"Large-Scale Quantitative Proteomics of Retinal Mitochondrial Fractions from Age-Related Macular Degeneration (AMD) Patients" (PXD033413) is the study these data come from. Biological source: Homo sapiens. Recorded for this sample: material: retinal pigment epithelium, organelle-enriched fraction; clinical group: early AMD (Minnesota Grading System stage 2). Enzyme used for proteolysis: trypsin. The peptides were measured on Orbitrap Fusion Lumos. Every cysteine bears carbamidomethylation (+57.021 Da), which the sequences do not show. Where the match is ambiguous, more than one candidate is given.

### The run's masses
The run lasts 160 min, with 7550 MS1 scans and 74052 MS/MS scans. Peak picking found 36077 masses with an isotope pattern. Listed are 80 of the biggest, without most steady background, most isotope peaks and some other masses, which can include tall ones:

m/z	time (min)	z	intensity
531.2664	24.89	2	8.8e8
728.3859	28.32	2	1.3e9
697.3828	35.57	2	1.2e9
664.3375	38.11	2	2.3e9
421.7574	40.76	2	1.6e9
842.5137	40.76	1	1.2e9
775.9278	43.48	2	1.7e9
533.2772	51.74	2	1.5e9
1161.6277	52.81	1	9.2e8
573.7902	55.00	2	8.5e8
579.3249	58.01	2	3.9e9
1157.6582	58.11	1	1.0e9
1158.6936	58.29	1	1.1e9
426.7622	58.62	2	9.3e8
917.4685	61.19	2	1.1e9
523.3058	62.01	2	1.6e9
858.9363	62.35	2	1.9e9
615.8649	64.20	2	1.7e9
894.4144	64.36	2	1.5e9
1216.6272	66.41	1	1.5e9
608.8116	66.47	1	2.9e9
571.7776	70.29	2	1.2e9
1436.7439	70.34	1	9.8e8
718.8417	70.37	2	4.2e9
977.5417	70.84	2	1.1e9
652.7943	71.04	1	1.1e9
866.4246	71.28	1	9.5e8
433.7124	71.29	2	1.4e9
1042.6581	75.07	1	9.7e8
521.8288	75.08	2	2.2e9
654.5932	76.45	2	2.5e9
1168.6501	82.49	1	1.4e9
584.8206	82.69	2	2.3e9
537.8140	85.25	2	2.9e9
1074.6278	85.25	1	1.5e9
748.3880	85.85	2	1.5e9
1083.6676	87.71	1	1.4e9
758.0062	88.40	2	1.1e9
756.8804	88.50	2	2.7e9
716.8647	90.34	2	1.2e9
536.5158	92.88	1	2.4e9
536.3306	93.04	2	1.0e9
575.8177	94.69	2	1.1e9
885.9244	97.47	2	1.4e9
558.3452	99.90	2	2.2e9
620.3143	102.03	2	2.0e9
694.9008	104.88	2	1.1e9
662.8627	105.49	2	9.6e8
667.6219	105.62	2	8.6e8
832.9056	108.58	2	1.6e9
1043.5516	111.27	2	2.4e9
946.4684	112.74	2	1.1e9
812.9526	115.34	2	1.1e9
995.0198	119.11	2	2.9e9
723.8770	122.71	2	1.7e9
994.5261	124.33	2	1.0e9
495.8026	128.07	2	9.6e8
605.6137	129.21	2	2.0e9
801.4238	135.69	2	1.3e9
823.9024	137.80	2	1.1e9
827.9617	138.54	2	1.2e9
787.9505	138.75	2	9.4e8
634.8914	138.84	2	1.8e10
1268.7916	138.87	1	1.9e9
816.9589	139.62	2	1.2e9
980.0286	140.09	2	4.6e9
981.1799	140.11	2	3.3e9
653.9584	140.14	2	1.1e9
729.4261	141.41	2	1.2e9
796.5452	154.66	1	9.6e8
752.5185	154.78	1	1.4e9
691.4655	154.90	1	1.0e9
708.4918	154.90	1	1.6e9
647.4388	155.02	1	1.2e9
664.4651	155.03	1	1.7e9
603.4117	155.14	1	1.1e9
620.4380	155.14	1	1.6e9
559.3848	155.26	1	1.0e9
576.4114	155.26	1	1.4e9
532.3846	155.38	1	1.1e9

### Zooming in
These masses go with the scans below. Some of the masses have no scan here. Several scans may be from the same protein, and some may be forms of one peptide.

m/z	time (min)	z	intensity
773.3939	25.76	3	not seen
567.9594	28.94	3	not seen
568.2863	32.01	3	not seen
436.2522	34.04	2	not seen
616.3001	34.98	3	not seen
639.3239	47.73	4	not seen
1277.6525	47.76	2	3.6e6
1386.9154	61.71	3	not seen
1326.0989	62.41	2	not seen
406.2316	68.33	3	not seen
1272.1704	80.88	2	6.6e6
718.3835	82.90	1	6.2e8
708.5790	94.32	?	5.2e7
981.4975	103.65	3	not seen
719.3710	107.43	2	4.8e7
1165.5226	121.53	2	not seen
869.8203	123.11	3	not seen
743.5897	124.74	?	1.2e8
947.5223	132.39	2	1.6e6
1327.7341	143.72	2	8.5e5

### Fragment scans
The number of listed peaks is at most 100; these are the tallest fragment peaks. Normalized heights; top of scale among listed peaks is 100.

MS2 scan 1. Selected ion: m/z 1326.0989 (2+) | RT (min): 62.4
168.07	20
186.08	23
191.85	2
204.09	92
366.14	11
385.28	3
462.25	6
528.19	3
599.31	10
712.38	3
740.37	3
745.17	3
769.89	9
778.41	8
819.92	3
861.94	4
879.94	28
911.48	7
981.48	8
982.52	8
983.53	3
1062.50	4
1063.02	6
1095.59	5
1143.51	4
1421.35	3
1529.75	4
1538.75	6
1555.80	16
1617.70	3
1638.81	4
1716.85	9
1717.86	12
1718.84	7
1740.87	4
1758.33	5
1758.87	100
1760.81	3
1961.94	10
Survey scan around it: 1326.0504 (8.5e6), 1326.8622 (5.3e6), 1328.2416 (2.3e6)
Suggested sequence: SAN[Glycan:HexNAc3Hex3]STLAQALHWTR
ID confidence: 90%
Fragment annotation: 462.25 = y3+ | 599.31 = y4+ | 712.38 = y5+ | 911.48 = y7+ | 982.52 = y8+ | 1095.59 = y9+ | 168.07 = HexNAc-2H2O | 186.08 = HexNAc-H2O | 204.09 = HexNAc | 366.14 = HexHexNAc | 528.19 = Hex2HexNAc | 778.41 = Y0++ | 879.94 = Y1++ | 981.48 = Y2++ | 1062.50 = Y3++ | 1143.51 = Y4++ | 1555.80 = Y0+ | 1758.87 = Y1+ | 1961.94 = Y2+

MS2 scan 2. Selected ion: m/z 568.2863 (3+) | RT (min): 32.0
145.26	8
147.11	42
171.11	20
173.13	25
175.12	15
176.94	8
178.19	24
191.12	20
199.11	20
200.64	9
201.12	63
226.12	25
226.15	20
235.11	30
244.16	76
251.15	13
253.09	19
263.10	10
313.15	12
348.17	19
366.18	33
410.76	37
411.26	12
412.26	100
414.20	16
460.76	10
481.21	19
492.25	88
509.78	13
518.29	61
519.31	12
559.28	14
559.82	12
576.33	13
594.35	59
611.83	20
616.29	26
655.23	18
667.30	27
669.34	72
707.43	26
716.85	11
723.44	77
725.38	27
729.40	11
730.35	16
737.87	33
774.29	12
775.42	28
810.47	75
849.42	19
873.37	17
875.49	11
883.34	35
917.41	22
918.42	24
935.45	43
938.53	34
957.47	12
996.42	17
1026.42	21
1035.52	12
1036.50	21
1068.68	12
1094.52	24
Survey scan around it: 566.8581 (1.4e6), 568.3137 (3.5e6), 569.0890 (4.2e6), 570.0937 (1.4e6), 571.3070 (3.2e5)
Suggested sequence: DLHDAN[Deamidated]TDLIGRHPK
ID confidence: 85%
Fragment annotation: 147.11 = y1+ | 244.16 = y2+ | 191.12 = y3++ | 594.35 = y5+ | 707.43 = y6+ | 410.76 = y7++ | 611.83 = y11++ | 669.34 = y12++ | 737.87 = y13++ | 492.25 = y13+++ | 366.18 = b3+ | 883.34 = b8+ | 996.42 = b9+ | 730.35 = b13++ | 226.15 = y2-H2O+ | 348.17 = b3-H2O+ | 201.12 = a2+

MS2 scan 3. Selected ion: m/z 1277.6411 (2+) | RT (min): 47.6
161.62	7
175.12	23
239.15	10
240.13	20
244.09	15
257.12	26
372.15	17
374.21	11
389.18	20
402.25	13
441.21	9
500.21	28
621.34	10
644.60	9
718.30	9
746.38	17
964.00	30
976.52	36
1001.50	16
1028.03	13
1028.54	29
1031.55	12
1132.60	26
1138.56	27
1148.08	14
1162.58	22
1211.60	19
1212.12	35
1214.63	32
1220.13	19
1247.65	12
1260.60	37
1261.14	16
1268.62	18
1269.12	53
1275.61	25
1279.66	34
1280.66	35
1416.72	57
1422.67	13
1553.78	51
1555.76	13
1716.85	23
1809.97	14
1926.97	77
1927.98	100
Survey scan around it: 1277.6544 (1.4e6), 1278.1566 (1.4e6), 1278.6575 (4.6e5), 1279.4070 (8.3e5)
Suggested sequence: DQQQKPLYHHFTTAINTENIR
ID confidence: 99%
Fragment annotation: 175.12 = y1+ | 402.25 = y3+ | 746.38 = y6+ | 1031.55 = y9+ | 1132.60 = y10+ | 1279.66 = y11+ | 1416.72 = y12+ | 1553.78 = y13+ | 1716.85 = y14+ | 1926.97 = y16+ | 964.00 = y16++ | 1028.03 = y17++ | 1220.13 = y20++ | 244.09 = b2+ | 372.15 = b3+ | 500.21 = b4+ | 1001.50 = b8+ | 1138.56 = b9+ | 1275.61 = b10+ | 1422.67 = b11+ | 1211.60 = y20-NH3++ | 1268.62 = prec-H2O++ | 1269.12 = prec-NH3++ | 257.12 = internal QQ | 374.21 = internal PLY | 1028.54 = y17++ M+1 | 1280.66 = y11+ M+1 | 1927.98 = y16+ M+1

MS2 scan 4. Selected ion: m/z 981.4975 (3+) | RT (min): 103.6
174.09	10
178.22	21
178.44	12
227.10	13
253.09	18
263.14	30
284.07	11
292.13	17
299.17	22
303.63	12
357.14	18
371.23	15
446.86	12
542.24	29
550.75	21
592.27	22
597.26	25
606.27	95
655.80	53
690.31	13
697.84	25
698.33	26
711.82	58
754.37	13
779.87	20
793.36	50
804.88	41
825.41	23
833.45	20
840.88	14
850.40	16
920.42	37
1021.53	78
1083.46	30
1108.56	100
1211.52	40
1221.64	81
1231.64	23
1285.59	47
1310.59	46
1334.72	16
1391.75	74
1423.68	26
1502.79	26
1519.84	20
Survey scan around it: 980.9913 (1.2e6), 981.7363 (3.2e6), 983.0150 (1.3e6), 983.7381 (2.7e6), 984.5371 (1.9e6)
Suggested sequence: DHLHQTGMYQVIQGIISPVNDTYGKK
ID confidence: 90%
Fragment annotation: 825.41 = y7+ | 1021.53 = y9+ | 1108.56 = y10+ | 1221.64 = y11+ | 1334.72 = y12+ | 1391.75 = y13+ | 253.09 = b2+ | 920.42 = b8+ | 1083.46 = b9+ | 542.24 = b9++ | 1211.52 = b10+ | 606.27 = b10++ | 1310.59 = b11+ | 655.80 = b11++ | 1423.68 = b12+ | 804.88 = b14++ | 1502.79 = y14-NH3+ | 597.26 = b10-H2O++ | 292.13 = internal YQ | 299.17 = internal IQG | 371.23 = internal GIIS | 690.31 = internal PVNDTY

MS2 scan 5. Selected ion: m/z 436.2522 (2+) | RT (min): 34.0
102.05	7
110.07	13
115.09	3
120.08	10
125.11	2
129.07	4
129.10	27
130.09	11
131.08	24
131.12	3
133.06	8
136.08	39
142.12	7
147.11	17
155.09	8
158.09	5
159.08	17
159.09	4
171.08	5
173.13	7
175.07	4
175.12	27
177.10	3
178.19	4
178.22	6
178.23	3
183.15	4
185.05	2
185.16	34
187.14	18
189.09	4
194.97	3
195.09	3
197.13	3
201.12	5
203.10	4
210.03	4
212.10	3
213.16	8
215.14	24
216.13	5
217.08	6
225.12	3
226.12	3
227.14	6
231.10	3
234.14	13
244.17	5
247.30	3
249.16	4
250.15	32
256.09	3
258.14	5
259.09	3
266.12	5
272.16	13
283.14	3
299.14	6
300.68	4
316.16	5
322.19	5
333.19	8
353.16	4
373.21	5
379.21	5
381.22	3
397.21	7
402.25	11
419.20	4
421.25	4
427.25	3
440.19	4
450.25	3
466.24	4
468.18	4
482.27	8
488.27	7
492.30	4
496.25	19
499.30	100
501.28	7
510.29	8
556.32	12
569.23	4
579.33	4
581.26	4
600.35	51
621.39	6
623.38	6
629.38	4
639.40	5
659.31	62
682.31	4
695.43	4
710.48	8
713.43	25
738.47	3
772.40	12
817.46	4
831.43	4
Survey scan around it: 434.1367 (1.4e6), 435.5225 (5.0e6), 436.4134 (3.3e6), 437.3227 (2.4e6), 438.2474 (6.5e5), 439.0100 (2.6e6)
Suggested sequence: SAITPGGLR
ID confidence: 99%
Fragment annotation: 175.12 = y1+ | 402.25 = y4+ | 499.30 = y5+ | 250.15 = y5++ | 600.35 = y6+ | 300.68 = y6++ | 713.43 = y7+ | 159.08 = b2+ | 272.16 = b3+ | 373.21 = b4+ | 158.09 = y1-NH3+ | 482.27 = y5-NH3+ | 131.08 = a2+ | 244.17 = a3+ | 427.25 = prec-H2O++ | 212.10 = internal PGG
Likely co-fragmented peptide: ITDSAGHILYSK (3+, m/z 435.57): 147.11 = y1+ | 215.14 = b2+ | 234.14 = y2+ | 397.21 = y3+ | 510.29 = y4+ | 623.38 = y5+ | 682.31 = b7+

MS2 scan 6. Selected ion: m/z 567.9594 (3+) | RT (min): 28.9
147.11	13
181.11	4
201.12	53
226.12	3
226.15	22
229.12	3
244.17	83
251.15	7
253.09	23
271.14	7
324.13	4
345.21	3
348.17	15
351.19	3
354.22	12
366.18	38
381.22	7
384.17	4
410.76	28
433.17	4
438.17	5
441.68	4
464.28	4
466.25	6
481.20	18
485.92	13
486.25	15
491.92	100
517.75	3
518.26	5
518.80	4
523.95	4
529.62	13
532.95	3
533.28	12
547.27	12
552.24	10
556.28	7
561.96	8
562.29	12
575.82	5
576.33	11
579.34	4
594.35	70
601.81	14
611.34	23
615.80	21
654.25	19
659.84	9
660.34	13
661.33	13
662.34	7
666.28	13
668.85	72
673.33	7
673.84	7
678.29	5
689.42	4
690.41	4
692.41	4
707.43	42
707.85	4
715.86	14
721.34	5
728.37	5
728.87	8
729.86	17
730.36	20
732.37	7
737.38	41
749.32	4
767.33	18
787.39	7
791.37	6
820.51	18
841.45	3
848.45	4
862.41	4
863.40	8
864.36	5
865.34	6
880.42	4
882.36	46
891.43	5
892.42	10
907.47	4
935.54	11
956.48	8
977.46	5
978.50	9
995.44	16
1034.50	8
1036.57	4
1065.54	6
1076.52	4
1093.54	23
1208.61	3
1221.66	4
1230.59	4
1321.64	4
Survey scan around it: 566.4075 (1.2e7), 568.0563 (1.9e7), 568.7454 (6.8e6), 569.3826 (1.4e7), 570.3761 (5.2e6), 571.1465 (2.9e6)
Against scan 2, this peptide measures about 0.98 Da lighter. The peaks in common include scan 2's b3+, y1+, y2+, y5+, y6+ and y7++. Moved by the same mass, divided by the ion's charge: that scan's b8+ to 882.36, b9+ to 995.44, b13++ to 729.86, y11++ to 611.34, y12++ to 668.85.
Suggested sequence: DLHDANTDLIGRHPK
ID confidence: 99%
Fragment annotation: 147.11 = y1+ | 244.17 = y2+ | 381.22 = y3+ | 594.35 = y5+ | 707.43 = y6+ | 354.22 = y6++ | 820.51 = y7+ | 410.76 = y7++ | 935.54 = y8+ | 518.80 = y9++ | 575.82 = y10++ | 611.34 = y11++ | 668.85 = y12++ | 737.38 = y13++ | 491.92 = y13+++ | 529.62 = y14+++ | 229.12 = b2+ | 366.18 = b3+ | 481.20 = b4+ | 552.24 = b5+ | 666.28 = b6+ | 767.33 = b7+ | 384.17 = b7++ | 882.36 = b8+ | 441.68 = b8++ | 995.44 = b9+ | 1321.64 = b12+ | 661.33 = b12++ | 729.86 = b13++ | 226.15 = y2-H2O+ | 690.41 = y6-NH3+ | 659.84 = y12-H2O++ | 660.34 = y12-NH3++ | 728.37 = y13-H2O++ | 728.87 = y13-NH3++ | 348.17 = b3-H2O+ | 749.32 = b7-H2O+ | 865.34 = b8-NH3+ | 433.17 = b8-NH3++ | 721.34 = b13-NH3++ | 201.12 = a2+ | 561.96 = prec-H2O+++ | 251.15 = internal LH | 253.09 = internal HD | 324.13 = internal HDA | 351.19 = internal GRH | 438.17 = internal HDAN | 562.29 = prec-H2O+++ M+1 | 730.36 = b13++ M+1

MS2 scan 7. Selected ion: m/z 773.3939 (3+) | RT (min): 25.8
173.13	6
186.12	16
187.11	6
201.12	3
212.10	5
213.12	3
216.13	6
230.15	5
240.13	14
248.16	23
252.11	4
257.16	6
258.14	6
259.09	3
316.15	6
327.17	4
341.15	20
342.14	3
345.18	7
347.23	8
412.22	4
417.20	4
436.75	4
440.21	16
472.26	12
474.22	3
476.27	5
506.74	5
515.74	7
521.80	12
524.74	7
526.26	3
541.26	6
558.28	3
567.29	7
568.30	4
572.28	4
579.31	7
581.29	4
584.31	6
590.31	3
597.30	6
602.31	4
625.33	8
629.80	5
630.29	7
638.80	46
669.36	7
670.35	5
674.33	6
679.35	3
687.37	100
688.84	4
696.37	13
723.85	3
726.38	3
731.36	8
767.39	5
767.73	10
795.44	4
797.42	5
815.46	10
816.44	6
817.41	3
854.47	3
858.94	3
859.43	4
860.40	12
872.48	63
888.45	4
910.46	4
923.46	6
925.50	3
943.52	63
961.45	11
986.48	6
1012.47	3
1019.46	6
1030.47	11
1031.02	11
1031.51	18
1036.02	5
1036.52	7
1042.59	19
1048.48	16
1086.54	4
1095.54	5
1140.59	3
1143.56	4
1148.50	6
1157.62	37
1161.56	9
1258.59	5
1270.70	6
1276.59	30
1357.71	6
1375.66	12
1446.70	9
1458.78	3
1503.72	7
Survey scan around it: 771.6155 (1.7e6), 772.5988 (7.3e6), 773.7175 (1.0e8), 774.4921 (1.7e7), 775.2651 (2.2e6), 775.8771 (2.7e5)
Suggested sequence: KESKEEETSIDVAGKPNEVTK
ID confidence: 99%
Fragment annotation: 248.16 = y2+ | 347.23 = y3+ | 476.27 = y4+ | 590.31 = y5+ | 687.37 = y6+ | 815.46 = y7+ | 872.48 = y8+ | 436.75 = y8++ | 943.52 = y9+ | 472.26 = y9++ | 1042.59 = y10+ | 521.80 = y10++ | 1157.62 = y11+ | 579.31 = y11++ | 1270.70 = y12+ | 1458.78 = y14+ | 858.94 = y16++ | 923.46 = y17++ | 1031.02 = y19++ | 1095.54 = y20++ | 258.14 = b2+ | 345.18 = b3+ | 602.31 = b5+ | 731.36 = b6+ | 860.40 = b7+ | 961.45 = b8+ | 1048.48 = b9+ | 524.74 = b9++ | 1161.56 = b10+ | 581.29 = b10++ | 1276.59 = b11+ | 638.80 = b11++ | 1375.66 = b12+ | 1446.70 = b13+ | 723.85 = b13++ | 1503.72 = b14+ | 986.48 = b18++ | 1036.02 = b19++ | 1086.54 = b20++ | 669.36 = y6-H2O+ | 670.35 = y6-NH3+ | 854.47 = y8-H2O+ | 1140.59 = y11-NH3+ | 240.13 = b2-H2O+ | 327.17 = b3-H2O+ | 584.31 = b5-H2O+ | 1030.47 = b9-H2O+ | 515.74 = b9-H2O++ | 1143.56 = b10-H2O+ | 572.28 = b10-H2O++ | 1258.59 = b11-H2O+ | 629.80 = b11-H2O++ | 630.29 = b11-NH3++ | 230.15 = a2+ | 767.39 = prec-H2O+++ | 767.73 = prec-NH3+++ | 173.13 = internal SI-CO | 186.12 = internal GK | 201.12 = internal SI | 212.10 = internal PN | 216.13 = internal SK | 257.16 = internal AGK | 259.09 = internal EE | 316.15 = internal SID | 341.15 = internal PNE | 417.20 = internal TSID | 440.21 = internal PNEV | 474.22 = internal ESKE | 541.26 = internal PNEVT | 859.43 = y16++ M+1 | 1036.52 = b19++ M+1

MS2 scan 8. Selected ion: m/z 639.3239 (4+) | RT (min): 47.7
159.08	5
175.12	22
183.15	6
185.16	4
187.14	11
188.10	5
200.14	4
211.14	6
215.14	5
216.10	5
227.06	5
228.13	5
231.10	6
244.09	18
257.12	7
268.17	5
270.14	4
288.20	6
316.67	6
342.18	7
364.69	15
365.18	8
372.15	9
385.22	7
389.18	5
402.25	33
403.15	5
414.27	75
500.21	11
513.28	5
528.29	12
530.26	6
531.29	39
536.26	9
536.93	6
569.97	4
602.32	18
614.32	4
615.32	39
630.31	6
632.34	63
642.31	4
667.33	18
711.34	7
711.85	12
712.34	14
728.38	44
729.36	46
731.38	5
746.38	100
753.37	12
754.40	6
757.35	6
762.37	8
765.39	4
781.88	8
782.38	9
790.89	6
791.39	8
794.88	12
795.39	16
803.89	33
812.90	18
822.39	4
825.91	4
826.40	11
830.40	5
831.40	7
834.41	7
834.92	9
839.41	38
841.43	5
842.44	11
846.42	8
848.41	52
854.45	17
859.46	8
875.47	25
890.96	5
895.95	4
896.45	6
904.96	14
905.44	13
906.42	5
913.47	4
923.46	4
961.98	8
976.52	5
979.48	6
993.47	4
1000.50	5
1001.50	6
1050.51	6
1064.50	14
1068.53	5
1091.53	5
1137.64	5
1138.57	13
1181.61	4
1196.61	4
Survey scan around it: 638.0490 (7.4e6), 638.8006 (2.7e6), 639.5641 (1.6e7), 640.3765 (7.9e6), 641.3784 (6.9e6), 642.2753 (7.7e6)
Same neutral mass as scan 3, in a different charge state and at about the same time. Shared peaks include scan 3's b2+, b3+, b4+, b8+, b9+, y1+, y3+ and y6+.
Suggested sequence: DQQQKPLYHHFTTAINTENIR
ID confidence: 99%
Fragment annotation: 175.12 = y1+ | 288.20 = y2+ | 402.25 = y3+ | 531.29 = y4+ | 632.34 = y5+ | 316.67 = y5++ | 746.38 = y6+ | 859.46 = y7+ | 728.38 = y18+++ | 244.09 = b2+ | 372.15 = b3+ | 500.21 = b4+ | 1001.50 = b8+ | 1138.57 = b9+ | 711.85 = b11++ | 762.37 = b12++ | 812.90 = b13++ | 848.41 = b14++ | 904.96 = b15++ | 961.98 = b16++ | 385.22 = y3-NH3+ | 513.28 = y4-H2O+ | 614.32 = y5-H2O+ | 729.36 = y6-NH3+ | 364.69 = y6-H2O++ | 365.18 = y6-NH3++ | 842.44 = y7-NH3+ | 913.47 = y8-NH3+ | 227.06 = b2-NH3+ | 753.37 = b12-H2O++ | 803.89 = b13-H2O++ | 839.41 = b14-H2O++ | 895.95 = b15-H2O++ | 896.45 = b15-NH3++ | 216.10 = a2+ | 183.15 = internal PL-CO | 200.14 = internal IN-CO | 211.14 = internal PL | 228.13 = internal IN | 231.10 = internal TE | 257.12 = internal QQ | 795.39 = internal PLYHHF

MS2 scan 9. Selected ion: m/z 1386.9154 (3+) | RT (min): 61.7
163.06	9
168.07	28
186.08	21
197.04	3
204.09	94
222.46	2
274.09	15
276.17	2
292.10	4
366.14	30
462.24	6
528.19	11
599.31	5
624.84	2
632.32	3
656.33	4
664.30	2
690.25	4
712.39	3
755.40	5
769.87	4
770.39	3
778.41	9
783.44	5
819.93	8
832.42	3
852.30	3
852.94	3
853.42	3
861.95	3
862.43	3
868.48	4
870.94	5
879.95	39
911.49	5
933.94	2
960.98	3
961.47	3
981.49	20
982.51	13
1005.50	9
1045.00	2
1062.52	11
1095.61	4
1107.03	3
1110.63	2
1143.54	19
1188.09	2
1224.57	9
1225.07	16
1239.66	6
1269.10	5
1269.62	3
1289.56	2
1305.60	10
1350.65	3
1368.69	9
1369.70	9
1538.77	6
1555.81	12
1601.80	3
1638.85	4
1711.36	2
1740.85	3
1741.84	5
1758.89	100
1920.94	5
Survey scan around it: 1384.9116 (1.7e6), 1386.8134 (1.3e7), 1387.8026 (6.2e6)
Suggested sequence: SAN[Glycan:HexNAc5Hex8NeuAc1]STLAQALHWTR
ID confidence: 90%
Fragment annotation: 276.17 = y2+ | 462.24 = y3+ | 599.31 = y4+ | 712.39 = y5+ | 783.44 = y6+ | 911.49 = y7+ | 982.51 = y8+ | 1095.61 = y9+ | 632.32 = b12-NH3++ | 168.07 = HexNAc-2H2O | 186.08 = HexNAc-H2O | 204.09 = HexNAc | 274.09 = NeuAc-H2O | 292.10 = NeuAc | 366.14 = HexHexNAc | 528.19 = Hex2HexNAc | 778.41 = Y0++ | 879.95 = Y1++ | 981.49 = Y2++ | 1062.52 = Y3++ | 1143.54 = Y4++ | 1224.57 = Y5++ | 1555.81 = Y0+ | 1758.89 = Y1+ | 1225.07 = Y5++ M+1

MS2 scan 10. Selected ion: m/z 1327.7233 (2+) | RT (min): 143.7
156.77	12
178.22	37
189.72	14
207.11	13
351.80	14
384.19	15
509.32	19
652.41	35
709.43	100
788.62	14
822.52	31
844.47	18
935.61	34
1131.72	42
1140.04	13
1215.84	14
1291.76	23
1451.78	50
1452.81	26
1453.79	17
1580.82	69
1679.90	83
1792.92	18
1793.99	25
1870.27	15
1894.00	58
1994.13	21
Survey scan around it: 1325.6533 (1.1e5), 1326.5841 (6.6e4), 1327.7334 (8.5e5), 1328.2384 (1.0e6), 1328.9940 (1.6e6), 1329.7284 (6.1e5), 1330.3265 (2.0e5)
Suggested sequence: FSSAVGLVTIVECCPVLLGPPLLGR
ID confidence: 90%
Fragment annotation: 652.41 = y6+ | 709.43 = y7+ | 822.52 = y8+ | 935.61 = y9+ | 1131.72 = y11+ | 1291.76 = y12+ | 1451.78 = y13+ | 1580.82 = y14+ | 1679.90 = y15+ | 844.47 = b9-H2O+ | 207.11 = a2+

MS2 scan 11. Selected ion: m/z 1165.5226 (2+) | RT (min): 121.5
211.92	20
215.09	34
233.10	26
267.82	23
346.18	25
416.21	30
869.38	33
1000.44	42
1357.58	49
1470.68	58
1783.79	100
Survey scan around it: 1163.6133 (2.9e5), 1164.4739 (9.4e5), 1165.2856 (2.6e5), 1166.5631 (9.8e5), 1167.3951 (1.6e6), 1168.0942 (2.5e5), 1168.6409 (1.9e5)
Suggested sequence: MTLSNPSELDELMSE[Methyl]EAYEK
ID confidence: 10%
Runners-up: MTLSNPSELDELMSEE[Methyl]AYEK [10%]; MTLSNPSELDELMSEEAYE[Methyl]K [10%]
Localization is not certain.
Fragment annotation (best match): 869.38 = y7+ | 1000.44 = y8+ | 1357.58 = y11+ | 1470.68 = y12+ | 1783.79 = y15+ | 233.10 = b2+ | 346.18 = b3+ | 215.09 = b2-H2O+

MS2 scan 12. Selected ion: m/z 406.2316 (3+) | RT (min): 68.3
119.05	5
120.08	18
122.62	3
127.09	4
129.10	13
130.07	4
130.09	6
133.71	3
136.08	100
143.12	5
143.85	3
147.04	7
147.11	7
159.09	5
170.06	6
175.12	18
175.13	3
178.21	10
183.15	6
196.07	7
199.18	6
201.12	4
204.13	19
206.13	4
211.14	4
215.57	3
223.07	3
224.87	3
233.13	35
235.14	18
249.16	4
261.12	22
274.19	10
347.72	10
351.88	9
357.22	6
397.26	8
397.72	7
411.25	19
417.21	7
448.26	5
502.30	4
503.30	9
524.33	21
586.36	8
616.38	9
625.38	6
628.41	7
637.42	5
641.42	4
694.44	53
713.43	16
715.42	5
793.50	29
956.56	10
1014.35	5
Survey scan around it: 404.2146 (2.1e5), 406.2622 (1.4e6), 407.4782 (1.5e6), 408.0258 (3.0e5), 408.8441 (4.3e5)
Suggested sequence: YPYVGILHVR
ID confidence: 99%
Fragment annotation: 175.12 = y1+ | 274.19 = y2+ | 411.25 = y3+ | 206.13 = y3++ | 524.33 = y4+ | 637.42 = y5+ | 694.44 = y6+ | 347.72 = y6++ | 793.50 = y7+ | 397.26 = y7++ | 956.56 = y8+ | 351.88 = y9+++ | 261.12 = b2+ | 233.13 = a2+ | 417.21 = internal PYVG | 136.08 = Y immonium

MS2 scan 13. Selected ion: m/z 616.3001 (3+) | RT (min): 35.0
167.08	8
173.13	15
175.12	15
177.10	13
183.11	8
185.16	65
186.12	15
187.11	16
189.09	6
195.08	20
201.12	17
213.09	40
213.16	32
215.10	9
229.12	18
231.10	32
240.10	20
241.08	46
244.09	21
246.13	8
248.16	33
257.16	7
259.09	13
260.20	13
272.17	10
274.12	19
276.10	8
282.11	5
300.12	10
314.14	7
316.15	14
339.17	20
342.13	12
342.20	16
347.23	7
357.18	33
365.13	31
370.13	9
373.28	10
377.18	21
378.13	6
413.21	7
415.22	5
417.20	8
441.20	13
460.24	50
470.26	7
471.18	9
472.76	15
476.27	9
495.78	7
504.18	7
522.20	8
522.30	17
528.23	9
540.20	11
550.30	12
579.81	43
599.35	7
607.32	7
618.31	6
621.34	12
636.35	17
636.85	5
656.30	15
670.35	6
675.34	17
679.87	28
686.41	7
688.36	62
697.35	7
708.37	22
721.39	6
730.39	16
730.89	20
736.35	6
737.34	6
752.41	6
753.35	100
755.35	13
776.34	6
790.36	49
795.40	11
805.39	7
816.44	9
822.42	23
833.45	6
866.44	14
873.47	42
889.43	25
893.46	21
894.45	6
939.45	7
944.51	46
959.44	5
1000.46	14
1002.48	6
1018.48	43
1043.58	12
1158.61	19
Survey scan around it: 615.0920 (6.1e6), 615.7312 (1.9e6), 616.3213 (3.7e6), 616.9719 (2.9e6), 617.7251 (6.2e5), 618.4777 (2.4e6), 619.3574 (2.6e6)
Against scan 7, the neutral mass is about 471.28 Da lighter. Shared peaks include that scan's y2+, y3+ and y4+.
Suggested sequence: EEETSIDVAGKPN[Deamidated]EVTK
ID confidence: 98%
Fragment annotation: 248.16 = y2+ | 347.23 = y3+ | 476.27 = y4+ | 688.36 = y6+ | 816.44 = y7+ | 873.47 = y8+ | 944.51 = y9+ | 472.76 = y9++ | 1043.58 = y10+ | 522.30 = y10++ | 1158.61 = y11+ | 579.81 = y11++ | 636.35 = y12++ | 679.87 = y13++ | 730.39 = y14++ | 259.09 = b2+ | 670.35 = y6-H2O+ | 721.39 = y14-H2O++ | 241.08 = b2-H2O+ | 370.13 = b3-H2O+ | 471.18 = b4-H2O+ | 231.10 = a2+ | 257.16 = internal AGK | 316.15 = internal SID | 342.13 = internal PN[Deamidated]E | 415.22 = internal SIDV | 441.20 = internal PN[Deamidated]EV | 730.89 = y14++ M+1

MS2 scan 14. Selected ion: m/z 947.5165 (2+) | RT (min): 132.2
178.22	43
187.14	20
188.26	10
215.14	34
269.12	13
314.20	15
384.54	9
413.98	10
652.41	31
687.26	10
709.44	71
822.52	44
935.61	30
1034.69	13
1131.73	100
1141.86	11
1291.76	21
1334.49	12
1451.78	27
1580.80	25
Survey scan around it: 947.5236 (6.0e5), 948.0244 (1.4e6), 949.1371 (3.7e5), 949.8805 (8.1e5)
Relative to scan 10, the neutral mass is about 760.41 Da lighter. Shared peaks include that scan's y6+, y7+, y8+, y9+, y11+, y12+, y13+ and y14+.
Suggested sequence: TIVECCPVLLGPPLLGR
ID confidence: 99%
Fragment annotation: 652.41 = y6+ | 709.44 = y7+ | 822.52 = y8+ | 935.61 = y9+ | 1034.69 = y10+ | 1131.73 = y11+ | 1291.76 = y12+ | 1451.78 = y13+ | 1580.80 = y14+ | 215.14 = b2+ | 314.20 = b3+ | 187.14 = a2+

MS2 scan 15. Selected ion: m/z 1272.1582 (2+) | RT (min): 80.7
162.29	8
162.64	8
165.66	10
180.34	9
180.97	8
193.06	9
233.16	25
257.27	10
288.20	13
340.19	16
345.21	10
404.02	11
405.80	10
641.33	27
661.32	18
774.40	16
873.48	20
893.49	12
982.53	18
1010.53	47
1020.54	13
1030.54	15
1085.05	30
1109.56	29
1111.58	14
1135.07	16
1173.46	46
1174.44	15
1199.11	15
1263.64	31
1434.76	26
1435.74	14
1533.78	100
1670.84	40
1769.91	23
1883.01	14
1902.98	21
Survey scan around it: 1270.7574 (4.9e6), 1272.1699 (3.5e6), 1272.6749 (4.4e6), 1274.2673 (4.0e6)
Suggested sequence: AYSPELIVHPVLDSPNAVHEVEK
ID confidence: 90%
Fragment annotation: 641.33 = y5+ | 1109.56 = y10+ | 1533.78 = y14+ | 1670.84 = y15+ | 1769.91 = y16+ | 1883.01 = y17+ | 1111.58 = y20++ | 661.32 = b6+ | 774.40 = b7+ | 873.48 = b8+ | 1010.53 = b9+ | 1434.76 = b13+ | 1902.98 = b18+ | 1020.54 = b19++ | 1085.05 = b20++ | 1199.11 = b22++ | 982.53 = a9+ | 1263.64 = prec-NH3++ | 340.19 = internal PEL

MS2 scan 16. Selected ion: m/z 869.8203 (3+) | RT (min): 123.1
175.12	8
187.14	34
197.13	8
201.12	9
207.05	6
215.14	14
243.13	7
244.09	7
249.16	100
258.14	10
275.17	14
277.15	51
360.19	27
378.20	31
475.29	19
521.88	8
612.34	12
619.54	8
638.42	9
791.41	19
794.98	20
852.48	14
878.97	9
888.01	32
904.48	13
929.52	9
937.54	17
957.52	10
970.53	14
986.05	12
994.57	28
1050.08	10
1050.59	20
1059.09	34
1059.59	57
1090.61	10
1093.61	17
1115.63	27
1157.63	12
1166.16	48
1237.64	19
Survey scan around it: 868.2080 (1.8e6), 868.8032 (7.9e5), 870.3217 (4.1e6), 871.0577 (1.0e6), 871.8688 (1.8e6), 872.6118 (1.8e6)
Suggested sequence: YLTLENVADLVRPSPLTLHTVQK
ID confidence: 99%
Fragment annotation: 275.17 = y2+ | 475.29 = y4+ | 612.34 = y5+ | 794.98 = y14++ | 852.48 = y15++ | 888.01 = y16++ | 937.54 = y17++ | 994.57 = y18++ | 1059.09 = y19++ | 1115.63 = y20++ | 1166.16 = y21++ | 277.15 = b2+ | 378.20 = b3+ | 904.48 = b8+ | 258.14 = y2-NH3+ | 986.05 = y18-NH3++ | 1050.08 = y19-H2O++ | 1050.59 = y19-NH3++ | 1157.63 = y21-NH3++ | 360.19 = b3-H2O+ | 249.16 = a2+ | 187.14 = internal LT-CO | 197.13 = internal LT-H2O | 201.12 = internal TV | 215.14 = internal LT | 243.13 = internal LE | 244.09 = internal EN | 1059.59 = y19++ M+1

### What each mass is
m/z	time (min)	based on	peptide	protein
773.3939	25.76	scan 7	KESKEEETSIDVAGKPNEVTK	SLC16A1
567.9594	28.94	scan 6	DLHDANTDLIGRHPK	SLC16A1
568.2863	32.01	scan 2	DLHDAN[Deamidated]TDLIGRHPK	SLC16A1
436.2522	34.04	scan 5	SAITPGGLR	SHMT2
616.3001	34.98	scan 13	EEETSIDVAGKPN[Deamidated]EVTK	SLC16A1
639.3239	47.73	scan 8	DQQQKPLYHHFTTAINTENIR	GNA13
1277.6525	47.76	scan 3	DQQQKPLYHHFTTAINTENIR	GNA13
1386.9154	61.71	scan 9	SAN[Glycan:HexNAc5Hex8NeuAc1]STLAQALHWTR	LMF2
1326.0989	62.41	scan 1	SAN[Glycan:HexNAc3Hex3]STLAQALHWTR	LMF2
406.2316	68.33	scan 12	YPYVGILHVR	LEMD2
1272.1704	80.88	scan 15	AYSPELIVHPVLDSPNAVHEVEK	NAXD
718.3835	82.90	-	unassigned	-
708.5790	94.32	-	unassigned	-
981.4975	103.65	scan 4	DHLHQTGMYQVIQGIISPVNDTYGKK	NMNAT3
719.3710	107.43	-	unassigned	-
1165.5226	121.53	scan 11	MTLSNPSELDELMSE[Methyl]EAYEK (only a guess)	GCSH, if the peptide is right
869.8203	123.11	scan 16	YLTLENVADLVRPSPLTLHTVQK	TPP1
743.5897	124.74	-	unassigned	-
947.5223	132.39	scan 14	TIVECCPVLLGPPLLGR	SLC16A1
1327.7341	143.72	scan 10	FSSAVGLVTIVECCPVLLGPPLLGR	SLC16A1

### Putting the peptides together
- Scans 2, 6, 7, 10, 13 and 14: 5 peptides of Monocarboxylate transporter 1 (SLC16A1, P53985). These scans cover residues 225-239, 387-411 and 459-479 of its 500 residues.